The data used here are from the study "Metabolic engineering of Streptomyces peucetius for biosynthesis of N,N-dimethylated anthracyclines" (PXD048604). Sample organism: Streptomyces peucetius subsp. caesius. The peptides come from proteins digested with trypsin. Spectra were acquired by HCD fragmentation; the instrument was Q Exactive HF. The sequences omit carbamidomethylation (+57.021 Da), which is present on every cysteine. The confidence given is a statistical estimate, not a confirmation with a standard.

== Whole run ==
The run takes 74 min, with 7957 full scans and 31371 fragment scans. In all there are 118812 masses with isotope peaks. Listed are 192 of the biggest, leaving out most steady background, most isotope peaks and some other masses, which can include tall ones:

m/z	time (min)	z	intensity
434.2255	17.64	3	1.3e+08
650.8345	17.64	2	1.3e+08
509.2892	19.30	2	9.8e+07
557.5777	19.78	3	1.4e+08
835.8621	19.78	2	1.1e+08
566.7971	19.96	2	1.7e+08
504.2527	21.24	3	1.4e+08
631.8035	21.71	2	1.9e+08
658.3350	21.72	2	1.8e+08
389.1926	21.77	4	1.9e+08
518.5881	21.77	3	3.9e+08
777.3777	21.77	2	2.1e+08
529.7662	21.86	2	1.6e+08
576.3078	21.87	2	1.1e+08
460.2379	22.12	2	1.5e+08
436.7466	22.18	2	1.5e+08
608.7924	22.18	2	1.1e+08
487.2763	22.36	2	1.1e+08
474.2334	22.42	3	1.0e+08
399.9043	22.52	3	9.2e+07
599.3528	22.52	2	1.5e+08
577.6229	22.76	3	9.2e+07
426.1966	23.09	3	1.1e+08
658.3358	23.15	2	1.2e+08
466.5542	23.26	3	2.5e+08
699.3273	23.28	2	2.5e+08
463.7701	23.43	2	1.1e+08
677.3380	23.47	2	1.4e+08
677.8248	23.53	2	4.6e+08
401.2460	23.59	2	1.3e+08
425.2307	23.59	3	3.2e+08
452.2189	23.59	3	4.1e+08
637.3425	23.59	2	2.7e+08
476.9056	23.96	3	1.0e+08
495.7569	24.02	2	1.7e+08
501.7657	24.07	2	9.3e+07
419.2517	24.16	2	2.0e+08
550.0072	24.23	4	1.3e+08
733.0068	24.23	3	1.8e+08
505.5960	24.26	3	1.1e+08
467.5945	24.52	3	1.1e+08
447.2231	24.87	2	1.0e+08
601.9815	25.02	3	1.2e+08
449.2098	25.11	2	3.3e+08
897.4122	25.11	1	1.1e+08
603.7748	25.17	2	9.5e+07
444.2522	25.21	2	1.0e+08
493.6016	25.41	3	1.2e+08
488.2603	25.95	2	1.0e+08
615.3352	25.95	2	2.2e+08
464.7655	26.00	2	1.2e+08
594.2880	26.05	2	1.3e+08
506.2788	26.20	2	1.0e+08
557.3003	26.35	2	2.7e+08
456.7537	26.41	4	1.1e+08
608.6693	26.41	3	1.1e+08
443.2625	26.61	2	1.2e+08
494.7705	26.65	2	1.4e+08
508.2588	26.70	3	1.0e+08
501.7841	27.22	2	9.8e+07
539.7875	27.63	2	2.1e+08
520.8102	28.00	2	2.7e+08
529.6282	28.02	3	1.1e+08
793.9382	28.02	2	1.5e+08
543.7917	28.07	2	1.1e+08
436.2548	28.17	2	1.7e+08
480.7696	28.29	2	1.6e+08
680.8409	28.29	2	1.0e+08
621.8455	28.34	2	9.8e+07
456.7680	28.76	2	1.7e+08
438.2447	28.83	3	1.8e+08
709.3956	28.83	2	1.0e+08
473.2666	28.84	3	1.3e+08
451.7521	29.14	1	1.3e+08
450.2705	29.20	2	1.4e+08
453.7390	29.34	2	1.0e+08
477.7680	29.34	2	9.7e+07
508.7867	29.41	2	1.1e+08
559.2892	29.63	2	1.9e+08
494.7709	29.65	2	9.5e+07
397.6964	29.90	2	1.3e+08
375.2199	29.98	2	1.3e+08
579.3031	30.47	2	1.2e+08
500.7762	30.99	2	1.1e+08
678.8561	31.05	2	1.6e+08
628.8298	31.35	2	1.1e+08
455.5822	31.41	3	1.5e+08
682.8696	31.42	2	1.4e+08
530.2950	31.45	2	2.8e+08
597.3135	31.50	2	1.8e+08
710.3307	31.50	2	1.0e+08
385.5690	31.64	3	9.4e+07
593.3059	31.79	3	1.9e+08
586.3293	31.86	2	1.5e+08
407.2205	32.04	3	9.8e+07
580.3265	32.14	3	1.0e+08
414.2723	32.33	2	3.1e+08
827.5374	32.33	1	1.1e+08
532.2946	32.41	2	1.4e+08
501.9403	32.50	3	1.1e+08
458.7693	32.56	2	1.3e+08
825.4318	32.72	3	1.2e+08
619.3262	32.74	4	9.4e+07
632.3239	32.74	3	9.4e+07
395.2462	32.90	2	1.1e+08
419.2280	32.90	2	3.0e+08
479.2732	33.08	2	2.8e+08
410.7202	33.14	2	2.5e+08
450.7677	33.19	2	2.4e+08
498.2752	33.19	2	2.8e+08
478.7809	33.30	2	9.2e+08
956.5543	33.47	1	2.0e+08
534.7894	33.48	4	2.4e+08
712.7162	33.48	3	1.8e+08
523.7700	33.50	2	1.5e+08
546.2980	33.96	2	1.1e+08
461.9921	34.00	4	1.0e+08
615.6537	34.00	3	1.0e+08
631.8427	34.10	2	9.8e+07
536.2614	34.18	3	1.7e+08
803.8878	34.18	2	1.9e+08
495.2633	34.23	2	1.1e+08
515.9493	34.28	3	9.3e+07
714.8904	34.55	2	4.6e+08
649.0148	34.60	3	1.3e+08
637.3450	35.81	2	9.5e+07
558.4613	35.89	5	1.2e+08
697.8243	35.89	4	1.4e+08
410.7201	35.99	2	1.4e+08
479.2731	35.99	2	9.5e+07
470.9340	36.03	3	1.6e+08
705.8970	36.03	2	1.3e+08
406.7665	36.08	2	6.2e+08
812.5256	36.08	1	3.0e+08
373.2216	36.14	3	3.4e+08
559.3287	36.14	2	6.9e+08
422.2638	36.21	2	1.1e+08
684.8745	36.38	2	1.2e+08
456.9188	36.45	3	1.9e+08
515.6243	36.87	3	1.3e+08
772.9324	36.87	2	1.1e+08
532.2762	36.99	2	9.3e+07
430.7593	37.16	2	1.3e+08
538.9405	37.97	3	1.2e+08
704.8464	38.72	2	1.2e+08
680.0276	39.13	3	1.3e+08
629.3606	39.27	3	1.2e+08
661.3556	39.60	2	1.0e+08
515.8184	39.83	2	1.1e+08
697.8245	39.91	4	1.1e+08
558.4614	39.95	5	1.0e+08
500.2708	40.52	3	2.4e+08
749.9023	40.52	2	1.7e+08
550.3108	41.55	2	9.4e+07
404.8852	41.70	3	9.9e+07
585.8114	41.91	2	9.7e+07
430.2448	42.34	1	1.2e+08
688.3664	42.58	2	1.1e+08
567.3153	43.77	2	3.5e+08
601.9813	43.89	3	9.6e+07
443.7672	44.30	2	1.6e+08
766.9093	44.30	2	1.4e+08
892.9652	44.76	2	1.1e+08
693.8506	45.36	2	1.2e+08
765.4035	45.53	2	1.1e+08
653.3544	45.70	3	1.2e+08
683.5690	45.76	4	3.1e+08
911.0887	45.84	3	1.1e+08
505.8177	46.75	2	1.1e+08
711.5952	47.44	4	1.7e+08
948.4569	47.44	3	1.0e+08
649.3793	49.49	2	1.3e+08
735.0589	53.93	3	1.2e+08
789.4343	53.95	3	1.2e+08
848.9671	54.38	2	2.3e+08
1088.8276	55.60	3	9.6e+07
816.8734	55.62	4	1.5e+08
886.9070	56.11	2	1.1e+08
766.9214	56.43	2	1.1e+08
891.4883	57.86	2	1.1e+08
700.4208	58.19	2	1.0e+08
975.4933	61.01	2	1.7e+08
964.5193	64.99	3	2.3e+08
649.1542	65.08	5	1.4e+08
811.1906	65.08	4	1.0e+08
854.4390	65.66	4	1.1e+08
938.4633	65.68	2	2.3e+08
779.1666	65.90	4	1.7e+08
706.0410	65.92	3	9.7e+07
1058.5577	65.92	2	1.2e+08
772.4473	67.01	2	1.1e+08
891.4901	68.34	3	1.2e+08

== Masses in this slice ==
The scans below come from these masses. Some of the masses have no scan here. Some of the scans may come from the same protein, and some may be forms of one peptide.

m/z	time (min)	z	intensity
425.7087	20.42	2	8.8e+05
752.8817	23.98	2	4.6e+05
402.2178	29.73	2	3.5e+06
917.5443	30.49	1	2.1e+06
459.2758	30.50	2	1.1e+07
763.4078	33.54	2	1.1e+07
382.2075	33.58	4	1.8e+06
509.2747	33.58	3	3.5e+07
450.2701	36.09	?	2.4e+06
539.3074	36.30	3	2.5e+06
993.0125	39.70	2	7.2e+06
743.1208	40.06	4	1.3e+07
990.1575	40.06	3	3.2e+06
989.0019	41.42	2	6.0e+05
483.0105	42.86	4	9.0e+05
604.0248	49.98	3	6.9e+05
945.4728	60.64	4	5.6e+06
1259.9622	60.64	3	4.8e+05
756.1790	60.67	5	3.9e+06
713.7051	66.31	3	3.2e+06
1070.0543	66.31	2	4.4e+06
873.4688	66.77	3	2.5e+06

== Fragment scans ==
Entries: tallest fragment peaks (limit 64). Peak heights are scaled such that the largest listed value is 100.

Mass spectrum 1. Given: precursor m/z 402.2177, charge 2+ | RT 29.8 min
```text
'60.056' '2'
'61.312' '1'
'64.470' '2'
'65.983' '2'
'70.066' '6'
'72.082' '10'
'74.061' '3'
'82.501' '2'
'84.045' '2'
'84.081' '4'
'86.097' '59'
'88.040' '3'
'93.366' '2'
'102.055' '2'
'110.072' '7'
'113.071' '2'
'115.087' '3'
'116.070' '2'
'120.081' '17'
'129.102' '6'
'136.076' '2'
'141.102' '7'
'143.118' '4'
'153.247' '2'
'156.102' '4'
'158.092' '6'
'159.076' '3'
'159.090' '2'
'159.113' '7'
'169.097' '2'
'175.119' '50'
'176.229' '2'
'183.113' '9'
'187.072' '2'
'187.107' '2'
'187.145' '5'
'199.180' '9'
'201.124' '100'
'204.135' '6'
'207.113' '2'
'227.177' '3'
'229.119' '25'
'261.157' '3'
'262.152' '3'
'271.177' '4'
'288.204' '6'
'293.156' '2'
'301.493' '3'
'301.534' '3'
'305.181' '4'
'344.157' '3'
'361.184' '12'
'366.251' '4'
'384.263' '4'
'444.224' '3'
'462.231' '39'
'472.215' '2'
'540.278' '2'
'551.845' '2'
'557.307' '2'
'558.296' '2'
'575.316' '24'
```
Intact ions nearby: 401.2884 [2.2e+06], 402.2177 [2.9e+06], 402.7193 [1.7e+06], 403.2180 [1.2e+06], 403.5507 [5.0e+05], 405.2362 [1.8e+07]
Peak identities:
ion	m/z
Imm-T	74.061
Imm-E-H2O	84.045
Imm-L/I	86.097
a1	88.040
Imm-E	102.055
y1-NH3	158.092
int(TG)	159.076
y1	175.119
int(GE)	187.072
int(LL-CO)	199.180
a2	201.124
int(LL)	227.177
b2	229.119
y3-NH3	344.157
y3	361.184
y4-H2O	444.224
y4	462.231
y5-H2O	557.307
y5	575.316
Likeliest peptide: DLLTGER
Confidence: tentative

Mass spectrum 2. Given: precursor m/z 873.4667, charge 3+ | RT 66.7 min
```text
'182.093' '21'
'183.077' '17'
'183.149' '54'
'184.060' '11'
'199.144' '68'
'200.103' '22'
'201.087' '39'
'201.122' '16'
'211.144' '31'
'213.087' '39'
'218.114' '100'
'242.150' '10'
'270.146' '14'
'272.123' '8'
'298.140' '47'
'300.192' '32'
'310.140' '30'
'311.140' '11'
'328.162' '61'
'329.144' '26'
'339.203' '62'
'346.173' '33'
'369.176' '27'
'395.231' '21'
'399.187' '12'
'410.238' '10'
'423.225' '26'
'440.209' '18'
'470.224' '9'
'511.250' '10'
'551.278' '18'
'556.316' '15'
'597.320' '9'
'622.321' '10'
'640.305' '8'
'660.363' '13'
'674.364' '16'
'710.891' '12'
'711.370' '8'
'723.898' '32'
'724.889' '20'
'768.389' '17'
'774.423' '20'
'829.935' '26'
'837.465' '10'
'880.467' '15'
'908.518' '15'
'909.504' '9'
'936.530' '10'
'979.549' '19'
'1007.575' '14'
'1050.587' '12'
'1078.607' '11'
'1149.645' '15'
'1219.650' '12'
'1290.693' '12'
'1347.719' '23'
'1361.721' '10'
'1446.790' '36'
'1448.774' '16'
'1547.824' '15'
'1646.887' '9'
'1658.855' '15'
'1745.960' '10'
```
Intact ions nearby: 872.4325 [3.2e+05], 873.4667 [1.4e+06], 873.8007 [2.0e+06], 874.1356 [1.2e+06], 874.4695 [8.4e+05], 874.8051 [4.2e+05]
Peak identities: none made
Likeliest peptide: unknown

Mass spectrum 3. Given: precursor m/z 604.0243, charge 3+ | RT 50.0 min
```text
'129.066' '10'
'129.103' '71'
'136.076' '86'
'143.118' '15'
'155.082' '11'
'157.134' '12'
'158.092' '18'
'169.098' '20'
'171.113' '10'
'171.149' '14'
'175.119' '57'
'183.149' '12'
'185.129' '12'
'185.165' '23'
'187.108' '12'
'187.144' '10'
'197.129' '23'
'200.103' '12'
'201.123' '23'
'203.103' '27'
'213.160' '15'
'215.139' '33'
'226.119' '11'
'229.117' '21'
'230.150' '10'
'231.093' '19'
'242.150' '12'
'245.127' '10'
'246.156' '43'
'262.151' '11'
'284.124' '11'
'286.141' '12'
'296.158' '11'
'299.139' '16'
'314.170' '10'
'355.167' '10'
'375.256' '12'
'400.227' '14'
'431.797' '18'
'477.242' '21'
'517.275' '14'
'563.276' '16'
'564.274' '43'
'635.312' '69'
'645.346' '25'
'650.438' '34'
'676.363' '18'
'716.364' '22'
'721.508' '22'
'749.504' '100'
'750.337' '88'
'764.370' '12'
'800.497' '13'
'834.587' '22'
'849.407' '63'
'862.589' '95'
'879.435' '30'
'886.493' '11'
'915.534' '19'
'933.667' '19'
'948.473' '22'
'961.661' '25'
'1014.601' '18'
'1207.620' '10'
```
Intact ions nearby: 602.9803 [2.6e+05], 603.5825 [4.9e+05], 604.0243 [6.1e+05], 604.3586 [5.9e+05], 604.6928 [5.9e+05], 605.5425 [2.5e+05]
Peak identities:
ion	m/z
y1-NH3	158.092
int(AP)	169.098
y1	175.119
int(VL-CO)	185.165
int(PV)	197.129
int(VL)	213.160
y2-NH3	245.127
y2	262.151
int(VDA)	286.141
int(VVD)	314.170
b7^2	375.256
b8^2	431.797
y4	477.242
y5	564.274
y6	635.312
b6	650.438
a7	721.508
b7	749.504
y7	750.337
y8	849.407
b8	862.589
a9	933.667
y9	948.473
b9	961.661
Likeliest peptide: LLRAPVVLVVDASSQSR
Confidence: confident

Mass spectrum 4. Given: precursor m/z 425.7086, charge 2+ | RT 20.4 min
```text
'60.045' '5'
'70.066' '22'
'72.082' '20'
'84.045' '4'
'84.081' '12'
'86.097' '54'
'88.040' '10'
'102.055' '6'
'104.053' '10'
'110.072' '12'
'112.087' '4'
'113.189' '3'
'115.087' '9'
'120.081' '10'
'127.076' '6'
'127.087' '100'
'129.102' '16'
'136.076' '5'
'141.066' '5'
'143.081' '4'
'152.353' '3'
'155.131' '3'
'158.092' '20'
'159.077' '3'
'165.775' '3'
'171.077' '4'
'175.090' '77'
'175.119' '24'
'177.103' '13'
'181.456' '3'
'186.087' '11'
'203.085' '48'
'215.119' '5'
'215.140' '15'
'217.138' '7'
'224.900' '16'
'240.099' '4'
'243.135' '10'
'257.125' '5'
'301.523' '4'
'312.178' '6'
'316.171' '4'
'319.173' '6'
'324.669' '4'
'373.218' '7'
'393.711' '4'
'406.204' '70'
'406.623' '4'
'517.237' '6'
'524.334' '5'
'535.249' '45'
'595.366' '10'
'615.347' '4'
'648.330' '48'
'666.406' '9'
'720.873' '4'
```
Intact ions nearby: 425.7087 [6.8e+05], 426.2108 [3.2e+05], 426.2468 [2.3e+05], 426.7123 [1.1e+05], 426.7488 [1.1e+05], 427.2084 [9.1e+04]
Peak identities:
ion	m/z
Imm-S	60.045
Imm-E-H2O	84.045
Imm-L/I	86.097
Imm-E	102.055
Imm-M	104.053
Imm-R-NH3	112.087
y1-NH3	158.092
a2	175.090
y1	175.119
b2	203.085
int(LE-CO)	215.140
int(LE)	243.135
b3	316.171
y3	319.173
y6^2	324.669
y4	406.204
y5-H2O	517.237
y5	535.249
y6	648.330
Likeliest peptide: AMLESSGR
Confidence: confident

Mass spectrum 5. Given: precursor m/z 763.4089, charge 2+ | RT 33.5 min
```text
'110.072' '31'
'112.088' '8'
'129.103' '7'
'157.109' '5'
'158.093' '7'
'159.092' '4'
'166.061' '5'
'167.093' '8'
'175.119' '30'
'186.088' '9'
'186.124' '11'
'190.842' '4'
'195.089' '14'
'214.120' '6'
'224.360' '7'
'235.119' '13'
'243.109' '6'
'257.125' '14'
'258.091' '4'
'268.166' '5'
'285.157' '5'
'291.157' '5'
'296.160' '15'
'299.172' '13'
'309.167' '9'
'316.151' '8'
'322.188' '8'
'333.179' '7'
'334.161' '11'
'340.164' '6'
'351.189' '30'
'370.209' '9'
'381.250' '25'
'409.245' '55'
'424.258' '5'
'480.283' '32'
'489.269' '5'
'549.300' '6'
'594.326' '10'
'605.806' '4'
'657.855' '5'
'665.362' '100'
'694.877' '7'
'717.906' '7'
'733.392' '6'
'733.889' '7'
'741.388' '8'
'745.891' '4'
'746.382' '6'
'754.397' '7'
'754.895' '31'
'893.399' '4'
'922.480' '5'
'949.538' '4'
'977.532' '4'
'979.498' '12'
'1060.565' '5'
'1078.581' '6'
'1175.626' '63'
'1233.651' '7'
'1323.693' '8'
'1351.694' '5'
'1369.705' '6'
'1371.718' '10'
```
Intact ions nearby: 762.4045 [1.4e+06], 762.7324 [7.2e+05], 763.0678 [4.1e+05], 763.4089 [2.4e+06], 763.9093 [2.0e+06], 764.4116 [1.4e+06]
Peak identities:
ion	m/z
Imm-H	110.072
Imm-R-NH3	112.088
y1-H2O	157.109
y1-NH3	158.093
a2	167.093
y1	175.119
b2	195.089
b3-H2O	333.179
b3-NH3	334.161
b3	351.189
b9^2	489.269
y11-NH3^2	657.855
y12^2	694.877
parent-H2O^2	754.397
parent-NH3^2	754.895
y7	922.480
a9	949.538
b9	977.532
y8	979.498
b10-H2O	1060.565
b10	1078.581
y10	1175.626
a12	1323.693
b12	1351.694
y12-NH3	1371.718
Likeliest peptide: HGRPVGPYLTCLR
Confidence: confident

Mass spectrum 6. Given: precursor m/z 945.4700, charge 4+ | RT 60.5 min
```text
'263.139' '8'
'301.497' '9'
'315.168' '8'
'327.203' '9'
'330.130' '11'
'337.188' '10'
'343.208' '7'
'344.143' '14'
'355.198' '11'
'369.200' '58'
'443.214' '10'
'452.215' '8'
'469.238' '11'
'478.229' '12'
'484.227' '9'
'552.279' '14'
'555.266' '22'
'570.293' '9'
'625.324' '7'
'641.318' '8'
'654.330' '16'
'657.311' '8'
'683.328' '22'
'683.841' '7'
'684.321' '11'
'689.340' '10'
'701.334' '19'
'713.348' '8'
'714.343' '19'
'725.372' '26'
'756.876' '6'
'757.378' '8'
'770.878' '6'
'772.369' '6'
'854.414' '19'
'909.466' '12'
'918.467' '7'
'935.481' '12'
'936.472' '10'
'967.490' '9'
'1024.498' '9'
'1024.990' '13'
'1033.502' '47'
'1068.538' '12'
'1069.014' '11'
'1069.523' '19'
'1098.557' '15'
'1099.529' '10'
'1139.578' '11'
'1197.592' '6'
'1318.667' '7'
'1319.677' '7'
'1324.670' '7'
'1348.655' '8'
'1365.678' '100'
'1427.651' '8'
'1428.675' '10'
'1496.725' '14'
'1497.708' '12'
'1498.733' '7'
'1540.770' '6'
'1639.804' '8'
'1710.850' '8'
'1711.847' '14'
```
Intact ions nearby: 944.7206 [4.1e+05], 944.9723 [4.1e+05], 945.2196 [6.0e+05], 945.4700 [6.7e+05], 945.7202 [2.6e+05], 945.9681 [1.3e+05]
Peak identities:
ion	m/z
int(YV)	263.139
b3	315.168
int(VDD)	330.130
int(DDL)	344.143
int(PGTV)	355.198
y3	369.200
int(VDDL)	443.214
int(PGTVN)	469.238
b4	478.229
y4	484.227
y5	555.266
y11^2	570.293
int(PEATLE)	641.318
y6	654.330
y20^3	689.340
b12^2	714.343
y7	725.372
b13^2	770.878
y8	854.414
b8-NH3	918.467
b8	935.481
y9	967.490
b19-NH3^2	1024.498
y20-NH3^2	1024.990
y20^2	1033.502
y10	1068.538
y21^2	1069.014
y21^2 iso1	1069.523
b9	1098.557
y11	1139.578
b10	1197.592
y13-NH3	1348.655
y13	1365.678
b12	1427.651
y14	1496.725
b13	1540.770
b14	1639.804
b15	1710.850
b15 iso1	1711.847
Likeliest peptide: DKAYKDTLYVDDLVAPGTVNTMPEATLEAVADHGR via the M+3 peak
Confidence: confident

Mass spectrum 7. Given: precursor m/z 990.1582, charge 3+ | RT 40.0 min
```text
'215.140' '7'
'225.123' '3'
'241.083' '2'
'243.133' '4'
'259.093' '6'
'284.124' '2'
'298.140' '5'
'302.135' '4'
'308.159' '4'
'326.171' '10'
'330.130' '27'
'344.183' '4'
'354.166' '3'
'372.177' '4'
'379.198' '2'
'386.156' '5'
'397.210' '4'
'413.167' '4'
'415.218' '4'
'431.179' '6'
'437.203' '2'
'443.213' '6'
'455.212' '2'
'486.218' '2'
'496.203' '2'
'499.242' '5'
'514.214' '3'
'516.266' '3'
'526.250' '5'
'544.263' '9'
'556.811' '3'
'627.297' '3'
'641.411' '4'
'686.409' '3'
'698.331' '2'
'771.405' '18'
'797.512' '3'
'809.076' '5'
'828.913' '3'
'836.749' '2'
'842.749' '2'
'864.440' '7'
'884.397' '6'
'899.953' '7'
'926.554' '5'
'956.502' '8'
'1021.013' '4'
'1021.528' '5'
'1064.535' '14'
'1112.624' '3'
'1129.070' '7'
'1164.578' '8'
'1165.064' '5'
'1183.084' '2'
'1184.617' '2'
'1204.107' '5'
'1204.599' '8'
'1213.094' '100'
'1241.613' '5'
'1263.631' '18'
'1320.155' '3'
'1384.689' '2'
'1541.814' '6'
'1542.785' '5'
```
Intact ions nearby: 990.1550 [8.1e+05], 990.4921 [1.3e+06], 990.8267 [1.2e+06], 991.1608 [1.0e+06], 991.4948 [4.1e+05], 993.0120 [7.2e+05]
Peak identities:
ion	m/z
int(LT)	215.140
int(EL-H2O)	225.123
int(EE-H2O)	241.083
int(EL)	243.133
int(EE)	259.093
int(PAE)	298.140
a3	302.135
int(ELT-H2O)	326.171
b3	330.130
int(ELT)	344.183
int(EEL-H2O)	354.166
int(EEL)	372.177
a4	415.218
b4	443.213
int(PAESE)	514.214
a5	516.266
b5-H2O	526.250
b5	544.263
y9^2	556.811
int(PAESEL)	627.297
y5	641.411
y14^2	771.405
y6	797.512
y15^2	828.913
y16^2	864.440
y17^2	899.953
y7	926.554
y18^2	956.502
y19^2	1021.013
y20^2	1064.535
y9	1112.624
y21^2	1129.070
y22^2	1164.578
y23-H2O^2	1204.107
y23-NH3^2	1204.599
y23^2	1213.094
y24^2	1263.631
y25^2	1320.155
y26^2	1384.689
y14	1541.814
Likeliest peptide: AEELTPAESELAADAAGTEGEERPIKQR
Confidence: confident

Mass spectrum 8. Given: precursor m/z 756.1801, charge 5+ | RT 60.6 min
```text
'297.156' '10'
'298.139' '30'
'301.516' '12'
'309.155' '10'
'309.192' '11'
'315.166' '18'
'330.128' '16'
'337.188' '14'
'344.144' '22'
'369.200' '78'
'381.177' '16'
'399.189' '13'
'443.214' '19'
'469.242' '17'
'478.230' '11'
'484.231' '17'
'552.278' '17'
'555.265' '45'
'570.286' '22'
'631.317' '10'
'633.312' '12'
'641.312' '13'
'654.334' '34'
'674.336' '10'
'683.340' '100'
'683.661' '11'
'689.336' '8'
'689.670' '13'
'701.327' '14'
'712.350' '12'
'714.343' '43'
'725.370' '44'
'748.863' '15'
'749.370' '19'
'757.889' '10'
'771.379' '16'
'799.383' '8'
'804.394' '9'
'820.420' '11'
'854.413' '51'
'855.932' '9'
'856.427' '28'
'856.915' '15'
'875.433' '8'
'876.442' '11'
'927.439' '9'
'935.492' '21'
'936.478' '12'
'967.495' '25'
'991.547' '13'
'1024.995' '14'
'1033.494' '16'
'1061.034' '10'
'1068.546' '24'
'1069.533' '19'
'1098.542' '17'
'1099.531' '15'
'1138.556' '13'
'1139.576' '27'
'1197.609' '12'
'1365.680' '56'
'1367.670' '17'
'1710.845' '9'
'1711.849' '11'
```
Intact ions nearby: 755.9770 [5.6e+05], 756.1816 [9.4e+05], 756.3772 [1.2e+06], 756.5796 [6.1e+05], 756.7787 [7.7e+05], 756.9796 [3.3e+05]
Peak identities:
ion	m/z
b3-H2O	297.156
b3-NH3	298.139
b3	315.166
int(VDD)	330.128
int(DDL)	344.144
y3	369.200
int(PEAT)	399.189
int(VDDL)	443.214
int(PGTVN)	469.242
b4	478.230
y4	484.231
y5	555.265
y11^2	570.286
int(PEATLE)	641.312
y6	654.334
y13-H2O^2	674.336
y13^2	683.340
y20^3	689.336
y20^3 iso1	689.670
b12^2	714.343
y7	725.370
y14^2	748.863
y14^2 iso1	749.370
y15^2	799.383
b22^3	804.394
b14^2	820.420
y8	854.413
b15^2	855.932
b15^2 iso1	856.427
b8	935.492
y9	967.495
y20-NH3^2	1024.995
y20^2	1033.494
y10	1068.546
b9	1098.542
y11	1139.576
b10	1197.609
y13	1365.680
b15	1710.845
b15 iso1	1711.849
Likeliest peptide: DKAYKDTLYVDDLVAPGTVNTMPEATLEAVADHGR via the M+1 peak
Confidence: confident

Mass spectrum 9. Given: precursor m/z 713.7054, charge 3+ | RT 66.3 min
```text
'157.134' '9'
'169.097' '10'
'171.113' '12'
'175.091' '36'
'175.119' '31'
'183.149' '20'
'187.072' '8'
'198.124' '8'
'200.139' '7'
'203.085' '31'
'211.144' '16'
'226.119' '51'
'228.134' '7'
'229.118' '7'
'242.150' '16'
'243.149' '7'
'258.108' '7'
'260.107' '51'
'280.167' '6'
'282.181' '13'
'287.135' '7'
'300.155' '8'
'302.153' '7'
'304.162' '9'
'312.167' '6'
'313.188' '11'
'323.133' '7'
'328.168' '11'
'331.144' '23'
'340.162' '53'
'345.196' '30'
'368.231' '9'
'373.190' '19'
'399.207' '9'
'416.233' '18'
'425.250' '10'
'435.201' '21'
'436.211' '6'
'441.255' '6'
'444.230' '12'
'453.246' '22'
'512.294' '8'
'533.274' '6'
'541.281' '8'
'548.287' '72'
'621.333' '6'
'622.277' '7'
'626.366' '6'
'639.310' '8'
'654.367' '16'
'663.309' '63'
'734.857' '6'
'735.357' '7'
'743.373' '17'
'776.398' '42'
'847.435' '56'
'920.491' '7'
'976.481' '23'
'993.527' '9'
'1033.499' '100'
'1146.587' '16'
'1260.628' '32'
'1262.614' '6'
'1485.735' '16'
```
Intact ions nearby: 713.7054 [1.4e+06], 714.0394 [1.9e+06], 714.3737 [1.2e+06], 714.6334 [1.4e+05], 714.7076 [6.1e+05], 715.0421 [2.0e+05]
Peak identities:
ion	m/z
int(AP)	169.097
int(GI)	171.113
a2	175.091
y1	175.119
int(PL-CO)	183.149
int(GE)	187.072
int(PQ-CO)	198.124
int(NL-CO)	200.139
b2	203.085
int(PL)	211.144
int(PQ)	226.119
int(NL)	228.134
int(ID)	229.118
int(GIA)	242.150
int(GEA)	258.108
b3	260.107
int(IAP)	282.181
y2-NH3	287.135
int(LGE)	300.155
int(MGI)	302.153
y2	304.162
int(PQN)	340.162
a4	345.196
b4	373.190
a5	416.233
y3	435.201
b5	444.230
int(LPQN)	453.246
b6	541.281
y4	548.287
a7	626.366
int(PQNLGE)	639.310
b7	654.367
y5	663.309
y13-NH3^2	734.857
y13-NH3^2 iso1	735.357
y13^2	743.373
y6	776.398
y7	847.435
y8	976.481
b10	993.527
y9	1033.499
y10	1146.587
y11	1260.628
y13	1485.735
Likeliest peptide: AMGIAPLPQNLGEAIDLMER
Confidence: confident

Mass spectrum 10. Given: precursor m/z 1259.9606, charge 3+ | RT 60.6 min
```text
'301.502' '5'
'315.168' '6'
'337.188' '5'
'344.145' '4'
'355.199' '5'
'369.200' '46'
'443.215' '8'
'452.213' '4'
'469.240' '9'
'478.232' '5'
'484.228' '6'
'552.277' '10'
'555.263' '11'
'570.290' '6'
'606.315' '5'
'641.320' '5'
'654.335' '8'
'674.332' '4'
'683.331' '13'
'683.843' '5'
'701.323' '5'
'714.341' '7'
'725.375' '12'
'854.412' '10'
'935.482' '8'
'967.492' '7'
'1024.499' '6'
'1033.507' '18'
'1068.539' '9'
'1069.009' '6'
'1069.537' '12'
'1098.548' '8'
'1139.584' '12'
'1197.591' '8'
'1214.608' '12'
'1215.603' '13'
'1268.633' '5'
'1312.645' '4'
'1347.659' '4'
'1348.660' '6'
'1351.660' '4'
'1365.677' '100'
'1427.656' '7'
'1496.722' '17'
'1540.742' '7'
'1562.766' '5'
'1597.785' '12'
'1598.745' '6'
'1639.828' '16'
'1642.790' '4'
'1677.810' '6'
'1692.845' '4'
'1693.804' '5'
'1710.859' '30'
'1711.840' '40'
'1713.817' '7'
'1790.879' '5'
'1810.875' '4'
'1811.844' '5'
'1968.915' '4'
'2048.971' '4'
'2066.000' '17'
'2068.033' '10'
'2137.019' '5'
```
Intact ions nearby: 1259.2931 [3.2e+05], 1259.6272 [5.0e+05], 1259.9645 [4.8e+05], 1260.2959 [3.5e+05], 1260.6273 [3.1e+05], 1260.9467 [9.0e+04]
Peak identities:
ion	m/z
b3	315.168
int(DDL)	344.145
int(PGTV)	355.199
y3	369.200
int(VDDL)	443.215
int(PGTVN)	469.240
b4	478.232
y4	484.228
y5	555.263
y11^2	570.290
b5	606.315
y6	654.335
y13-H2O^2	674.332
y13^2	683.331
b12^2	714.341
y7	725.375
y8	854.412
b8	935.482
y9	967.492
b19-NH3^2	1024.499
y20^2	1033.507
y10	1068.539
y21^2	1069.009
y10 iso1	1069.537
b9	1098.548
y11	1139.584
b22-NH3^2	1197.591
y12	1268.633
b11	1312.645
y13-H2O	1347.659
y13-NH3	1348.660
y13	1365.677
b12	1427.656
y14	1496.722
b13	1540.742
y15	1597.785
b14	1639.828
b15-H2O	1692.845
b15-NH3	1693.804
b15	1710.859
y16	1711.840
b16-NH3	1790.879
y17	1810.875
y19	1968.915
y20-NH3	2048.971
y20	2066.000
y21	2137.019
Likeliest peptide: DKAYKDTLYVDDLVAPGTVNTMPEATLEAVADHGR via the M+2 peak
Confidence: confident

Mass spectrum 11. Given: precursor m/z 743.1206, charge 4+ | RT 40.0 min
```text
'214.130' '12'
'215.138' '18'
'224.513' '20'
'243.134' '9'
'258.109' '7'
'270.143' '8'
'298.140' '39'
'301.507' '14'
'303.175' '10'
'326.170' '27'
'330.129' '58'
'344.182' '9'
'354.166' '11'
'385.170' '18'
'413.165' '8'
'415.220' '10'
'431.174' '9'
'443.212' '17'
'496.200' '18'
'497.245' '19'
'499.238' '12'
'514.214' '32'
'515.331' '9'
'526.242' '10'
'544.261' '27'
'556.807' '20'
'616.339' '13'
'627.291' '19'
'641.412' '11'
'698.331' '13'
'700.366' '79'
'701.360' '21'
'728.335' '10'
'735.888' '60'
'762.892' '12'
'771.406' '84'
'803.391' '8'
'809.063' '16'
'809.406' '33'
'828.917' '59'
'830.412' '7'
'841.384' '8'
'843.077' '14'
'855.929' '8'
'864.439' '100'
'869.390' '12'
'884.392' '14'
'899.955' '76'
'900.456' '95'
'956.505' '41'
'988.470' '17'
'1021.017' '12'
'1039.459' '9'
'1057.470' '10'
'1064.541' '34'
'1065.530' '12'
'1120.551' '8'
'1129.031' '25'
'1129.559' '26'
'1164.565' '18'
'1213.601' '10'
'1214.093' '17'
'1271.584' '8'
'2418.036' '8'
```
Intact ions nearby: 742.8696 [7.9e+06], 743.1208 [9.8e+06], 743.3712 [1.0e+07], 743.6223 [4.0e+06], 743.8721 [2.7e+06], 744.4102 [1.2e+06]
Peak identities:
ion	m/z
int(LT)	215.138
int(EL)	243.134
int(AAD)	258.109
int(TPA)	270.143
int(PAE)	298.140
y2	303.175
int(ELT-H2O)	326.170
b3	330.129
int(ELT)	344.182
int(PAES)	385.170
a4	415.220
b4	443.212
int(PAESE)	514.214
b5-H2O	526.242
b5	544.261
y9^2	556.807
y5	641.412
y12^2	700.366
y13^2	735.888
y14-NH3^2	762.892
y14^2	771.406
y23^3	809.063
y15^2	828.917
b8	841.384
y16-NH3^2	855.929
y16^2	864.439
y17^2	899.955
y17^2 iso1	900.456
y18^2	956.505
y19^2	1021.017
b10-H2O	1039.459
b10	1057.470
y20^2	1064.541
y21-NH3^2	1120.551
y22^2	1164.565
Likeliest peptide: AEELTPAESELAADAAGTEGEERPIKQR via the M+1 peak
Confidence: confident

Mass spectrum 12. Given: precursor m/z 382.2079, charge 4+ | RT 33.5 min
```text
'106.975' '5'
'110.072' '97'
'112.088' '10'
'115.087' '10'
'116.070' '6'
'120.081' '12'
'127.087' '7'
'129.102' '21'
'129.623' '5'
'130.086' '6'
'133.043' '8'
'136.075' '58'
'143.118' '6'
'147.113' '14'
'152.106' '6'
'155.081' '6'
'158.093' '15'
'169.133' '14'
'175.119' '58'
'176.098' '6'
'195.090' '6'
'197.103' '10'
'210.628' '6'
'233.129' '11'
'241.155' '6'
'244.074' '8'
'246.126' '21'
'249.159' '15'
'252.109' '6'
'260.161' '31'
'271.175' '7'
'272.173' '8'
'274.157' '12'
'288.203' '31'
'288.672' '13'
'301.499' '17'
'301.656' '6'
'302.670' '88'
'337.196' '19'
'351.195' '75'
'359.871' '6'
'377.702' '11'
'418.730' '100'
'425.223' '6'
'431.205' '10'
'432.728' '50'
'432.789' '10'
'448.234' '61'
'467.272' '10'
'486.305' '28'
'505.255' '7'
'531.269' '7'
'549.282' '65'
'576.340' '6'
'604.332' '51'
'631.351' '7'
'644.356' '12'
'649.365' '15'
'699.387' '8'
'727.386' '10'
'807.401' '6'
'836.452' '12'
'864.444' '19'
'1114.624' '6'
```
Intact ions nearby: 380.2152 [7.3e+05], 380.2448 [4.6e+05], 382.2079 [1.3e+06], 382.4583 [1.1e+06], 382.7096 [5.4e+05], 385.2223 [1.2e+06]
Peak identities:
ion	m/z
Imm-H	110.072
Imm-R-NH3	112.088
int(GP-CO)	127.087
Imm-C(cam)	133.043
Imm-Y	136.075
int(GP)	155.081
y1-NH3	158.093
y1	175.119
b3^2	176.098
b2	195.090
y2-NH3	271.175
b5^2	274.157
y2	288.203
b6^2	302.670
parent-H2O^4	377.702
y3-NH3	431.205
b8^2	432.728
y4-H2O	531.269
y4	549.282
a6	576.340
b6	604.332
y5-H2O	644.356
a8	836.452
b8	864.444
Likeliest peptide: HGRPVGPYLTCLR
Confidence: confident

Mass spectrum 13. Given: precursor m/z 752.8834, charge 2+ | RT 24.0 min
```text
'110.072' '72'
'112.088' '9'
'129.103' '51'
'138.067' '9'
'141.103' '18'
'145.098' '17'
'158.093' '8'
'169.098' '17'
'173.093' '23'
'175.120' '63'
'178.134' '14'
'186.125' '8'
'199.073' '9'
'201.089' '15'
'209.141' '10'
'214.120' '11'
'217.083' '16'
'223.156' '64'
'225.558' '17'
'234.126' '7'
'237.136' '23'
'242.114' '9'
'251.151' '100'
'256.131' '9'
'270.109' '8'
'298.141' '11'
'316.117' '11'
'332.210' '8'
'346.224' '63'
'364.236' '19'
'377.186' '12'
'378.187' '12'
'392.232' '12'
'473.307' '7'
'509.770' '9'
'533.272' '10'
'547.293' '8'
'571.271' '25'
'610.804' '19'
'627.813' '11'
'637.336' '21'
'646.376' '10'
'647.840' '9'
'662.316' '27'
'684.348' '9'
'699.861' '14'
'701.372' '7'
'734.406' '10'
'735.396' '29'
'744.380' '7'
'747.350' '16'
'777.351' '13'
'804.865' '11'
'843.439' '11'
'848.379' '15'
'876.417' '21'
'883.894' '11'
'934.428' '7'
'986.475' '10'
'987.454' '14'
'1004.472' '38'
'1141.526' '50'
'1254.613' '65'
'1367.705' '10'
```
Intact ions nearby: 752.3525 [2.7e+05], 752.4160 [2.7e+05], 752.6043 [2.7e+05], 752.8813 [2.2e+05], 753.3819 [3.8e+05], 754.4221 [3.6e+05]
Peak identities:
ion	m/z
Imm-H	110.072
Imm-R-NH3	112.088
int(AT-CO)	145.098
y1-NH3	158.093
int(AT)	173.093
y1	175.120
int(EA)	201.089
a2	223.156
b2	251.151
int(DEA)	316.117
b3-H2O	346.224
b3	364.236
y5	533.272
y10^2	571.271
y11^2	627.813
y6	662.316
y12^2	684.348
parent-NH3^2	744.380
y7	777.351
b7	843.439
y8	876.417
y9-H2O	986.475
y9-NH3	987.454
y9	1004.472
y10	1141.526
y11	1254.613
y12	1367.705
Likeliest peptide: HLLHQVDEATGER
Confidence: confident

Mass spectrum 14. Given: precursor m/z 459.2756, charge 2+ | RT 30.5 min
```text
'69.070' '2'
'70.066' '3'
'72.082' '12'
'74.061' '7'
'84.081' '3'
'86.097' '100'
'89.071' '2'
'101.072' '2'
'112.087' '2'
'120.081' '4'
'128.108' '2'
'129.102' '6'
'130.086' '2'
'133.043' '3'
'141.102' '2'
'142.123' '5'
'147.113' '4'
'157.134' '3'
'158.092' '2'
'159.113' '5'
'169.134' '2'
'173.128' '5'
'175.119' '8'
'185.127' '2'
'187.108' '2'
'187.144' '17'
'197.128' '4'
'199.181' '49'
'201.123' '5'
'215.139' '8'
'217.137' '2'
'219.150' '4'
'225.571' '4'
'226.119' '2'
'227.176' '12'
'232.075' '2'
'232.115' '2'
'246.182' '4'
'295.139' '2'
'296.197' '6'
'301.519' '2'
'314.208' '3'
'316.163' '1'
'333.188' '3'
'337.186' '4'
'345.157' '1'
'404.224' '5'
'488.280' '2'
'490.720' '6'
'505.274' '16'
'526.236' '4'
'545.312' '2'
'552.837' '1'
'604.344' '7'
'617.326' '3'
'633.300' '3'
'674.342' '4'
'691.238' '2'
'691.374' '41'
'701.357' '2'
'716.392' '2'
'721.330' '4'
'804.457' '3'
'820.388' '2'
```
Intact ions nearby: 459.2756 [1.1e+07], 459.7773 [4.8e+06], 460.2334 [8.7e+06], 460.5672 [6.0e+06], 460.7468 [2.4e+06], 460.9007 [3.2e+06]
Peak identities:
ion	m/z
Imm-V	72.082
Imm-T	74.061
Imm-L/I	86.097
Imm-R-NH3	112.087
y1-NH3	158.092
int(SV-CO)	159.113
int(LS-CO)	173.128
y1	175.119
int(SV)	187.108
a2	199.181
int(LS)	201.123
b2	227.176
b3-H2O	296.197
b3	314.208
y3-NH3	316.163
y3	333.188
y7-H2O^2	337.186
y4	404.224
y5	505.274
y6	604.344
y7-NH3	674.342
y7	691.374
y8	804.457
Likeliest peptide: LLSVTAGTR
Confidence: confident

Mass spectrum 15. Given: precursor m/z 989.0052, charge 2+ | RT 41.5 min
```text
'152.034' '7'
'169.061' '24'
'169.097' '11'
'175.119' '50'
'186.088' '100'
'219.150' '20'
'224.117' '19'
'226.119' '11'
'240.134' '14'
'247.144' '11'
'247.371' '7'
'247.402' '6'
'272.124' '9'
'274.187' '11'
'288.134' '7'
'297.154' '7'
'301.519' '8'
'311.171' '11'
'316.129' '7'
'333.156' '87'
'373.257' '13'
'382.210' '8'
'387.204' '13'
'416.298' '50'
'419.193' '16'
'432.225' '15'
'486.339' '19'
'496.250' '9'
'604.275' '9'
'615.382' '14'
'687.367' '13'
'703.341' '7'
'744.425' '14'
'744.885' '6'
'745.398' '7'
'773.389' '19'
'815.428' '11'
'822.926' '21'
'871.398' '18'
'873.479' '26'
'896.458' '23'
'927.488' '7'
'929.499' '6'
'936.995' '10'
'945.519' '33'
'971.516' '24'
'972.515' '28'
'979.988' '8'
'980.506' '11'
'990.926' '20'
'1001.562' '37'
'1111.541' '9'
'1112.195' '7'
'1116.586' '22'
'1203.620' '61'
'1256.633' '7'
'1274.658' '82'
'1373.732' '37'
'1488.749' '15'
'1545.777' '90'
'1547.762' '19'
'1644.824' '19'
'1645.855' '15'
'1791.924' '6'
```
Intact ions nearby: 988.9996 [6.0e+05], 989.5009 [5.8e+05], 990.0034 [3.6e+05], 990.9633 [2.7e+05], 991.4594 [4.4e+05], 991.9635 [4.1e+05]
Peak identities:
ion	m/z
b2-NH3	169.061
y1	175.119
b2	186.088
int(FV-CO)	219.150
int(FV)	247.144
int(VGD)	272.124
y2	274.187
b3-NH3	316.129
b3	333.156
y3	373.257
int(FVGD)	419.193
b4	432.225
y4	486.339
b6	604.275
y5	615.382
y12^2	687.367
b7	703.341
y6	744.425
y13^2	744.885
y14^2	773.389
y15^2	822.926
y16^2	896.458
parent-H2O^2	979.988
y8	1001.562
y9	1116.586
y10	1203.620
y11	1274.658
y12	1373.732
y13	1488.749
y14	1545.777
y16	1791.924
Likeliest peptide: GQFVGDVASDKEEELVVR
Confidence: confident

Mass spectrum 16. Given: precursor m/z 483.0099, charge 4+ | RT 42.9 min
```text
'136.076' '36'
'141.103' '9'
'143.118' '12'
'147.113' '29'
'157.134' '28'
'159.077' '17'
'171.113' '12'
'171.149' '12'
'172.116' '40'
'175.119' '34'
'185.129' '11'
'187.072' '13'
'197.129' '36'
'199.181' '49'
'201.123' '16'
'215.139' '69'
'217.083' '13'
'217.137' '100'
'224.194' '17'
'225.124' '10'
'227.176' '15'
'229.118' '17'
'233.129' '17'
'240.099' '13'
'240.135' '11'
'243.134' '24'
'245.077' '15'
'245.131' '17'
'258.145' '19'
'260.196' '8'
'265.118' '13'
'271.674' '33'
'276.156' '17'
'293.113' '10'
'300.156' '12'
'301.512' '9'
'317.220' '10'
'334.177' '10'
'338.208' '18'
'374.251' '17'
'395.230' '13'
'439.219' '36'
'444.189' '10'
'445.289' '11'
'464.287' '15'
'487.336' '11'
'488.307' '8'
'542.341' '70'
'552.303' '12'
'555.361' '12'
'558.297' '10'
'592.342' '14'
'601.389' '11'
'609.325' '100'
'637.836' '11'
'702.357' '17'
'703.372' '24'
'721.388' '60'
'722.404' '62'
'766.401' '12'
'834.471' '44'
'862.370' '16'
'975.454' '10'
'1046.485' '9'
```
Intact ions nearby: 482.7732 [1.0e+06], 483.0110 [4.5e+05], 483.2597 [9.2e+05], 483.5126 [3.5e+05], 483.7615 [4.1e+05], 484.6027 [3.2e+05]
Peak identities:
ion	m/z
y1	175.119
a2	199.181
b2	227.176
y5^2	271.674
y3	374.251
b4-H2O	395.230
y4	445.289
y5	542.341
y11^2	637.836
y12^2	702.357
b7-NH3	766.401
Likeliest peptide: LLDAIEQRFEGDPAAKR
Confidence: fairly confident

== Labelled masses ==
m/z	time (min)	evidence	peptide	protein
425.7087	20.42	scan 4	AMLESSGR	nadC
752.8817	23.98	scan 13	HLLHQVDEATGER	-
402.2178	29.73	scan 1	DLLTGER (uncertain)	nadC, if the peptide is right
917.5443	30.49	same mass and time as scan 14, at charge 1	LLSVTAGTR	nadC
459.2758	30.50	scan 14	LLSVTAGTR	nadC
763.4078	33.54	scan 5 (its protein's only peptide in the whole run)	HGRPVGPYLTCLR	PadR family transcriptional regulator (A0ABY6I3A6) (rests on one peptide)
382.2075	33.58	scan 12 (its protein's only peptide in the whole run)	HGRPVGPYLTCLR	PadR family transcriptional regulator (A0ABY6I3A6) (rests on one peptide)
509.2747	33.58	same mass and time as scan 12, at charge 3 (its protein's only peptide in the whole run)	HGRPVGPYLTCLR	PadR family transcriptional regulator (A0ABY6I3A6) (rests on one peptide)
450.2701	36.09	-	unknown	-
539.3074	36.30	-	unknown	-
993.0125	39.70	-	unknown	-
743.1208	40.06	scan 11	AEELTPAESELAADAAGTEGEERPIKQR via the M+1 peak	-
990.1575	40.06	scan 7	AEELTPAESELAADAAGTEGEERPIKQR	-
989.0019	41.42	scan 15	GQFVGDVASDKEEELVVR	-
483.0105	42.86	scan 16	LLDAIEQRFEGDPAAKR	-
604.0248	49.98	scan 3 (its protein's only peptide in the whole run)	LLRAPVVLVVDASSQSR	cobB (rests on one peptide)
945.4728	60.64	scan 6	DKAYKDTLYVDDLVAPGTVNTMPEATLEAVADHGR via the M+3 peak	-
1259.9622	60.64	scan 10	DKAYKDTLYVDDLVAPGTVNTMPEATLEAVADHGR via the M+2 peak	-
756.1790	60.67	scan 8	DKAYKDTLYVDDLVAPGTVNTMPEATLEAVADHGR via the M+1 peak	-
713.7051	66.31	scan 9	AMGIAPLPQNLGEAIDLMER	-
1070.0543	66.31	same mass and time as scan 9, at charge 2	AMGIAPLPQNLGEAIDLMER	-
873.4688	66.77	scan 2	unknown	-

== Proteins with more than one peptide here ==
- Scans 4 and 14: 2 peptides of nicotinate-nucleotide diphosphorylase (carboxylating) (nadC, A0ABY6ID01). These scans cover residues 137-145 and 287-294 of its 334 residues. Scan 1 may belong here too.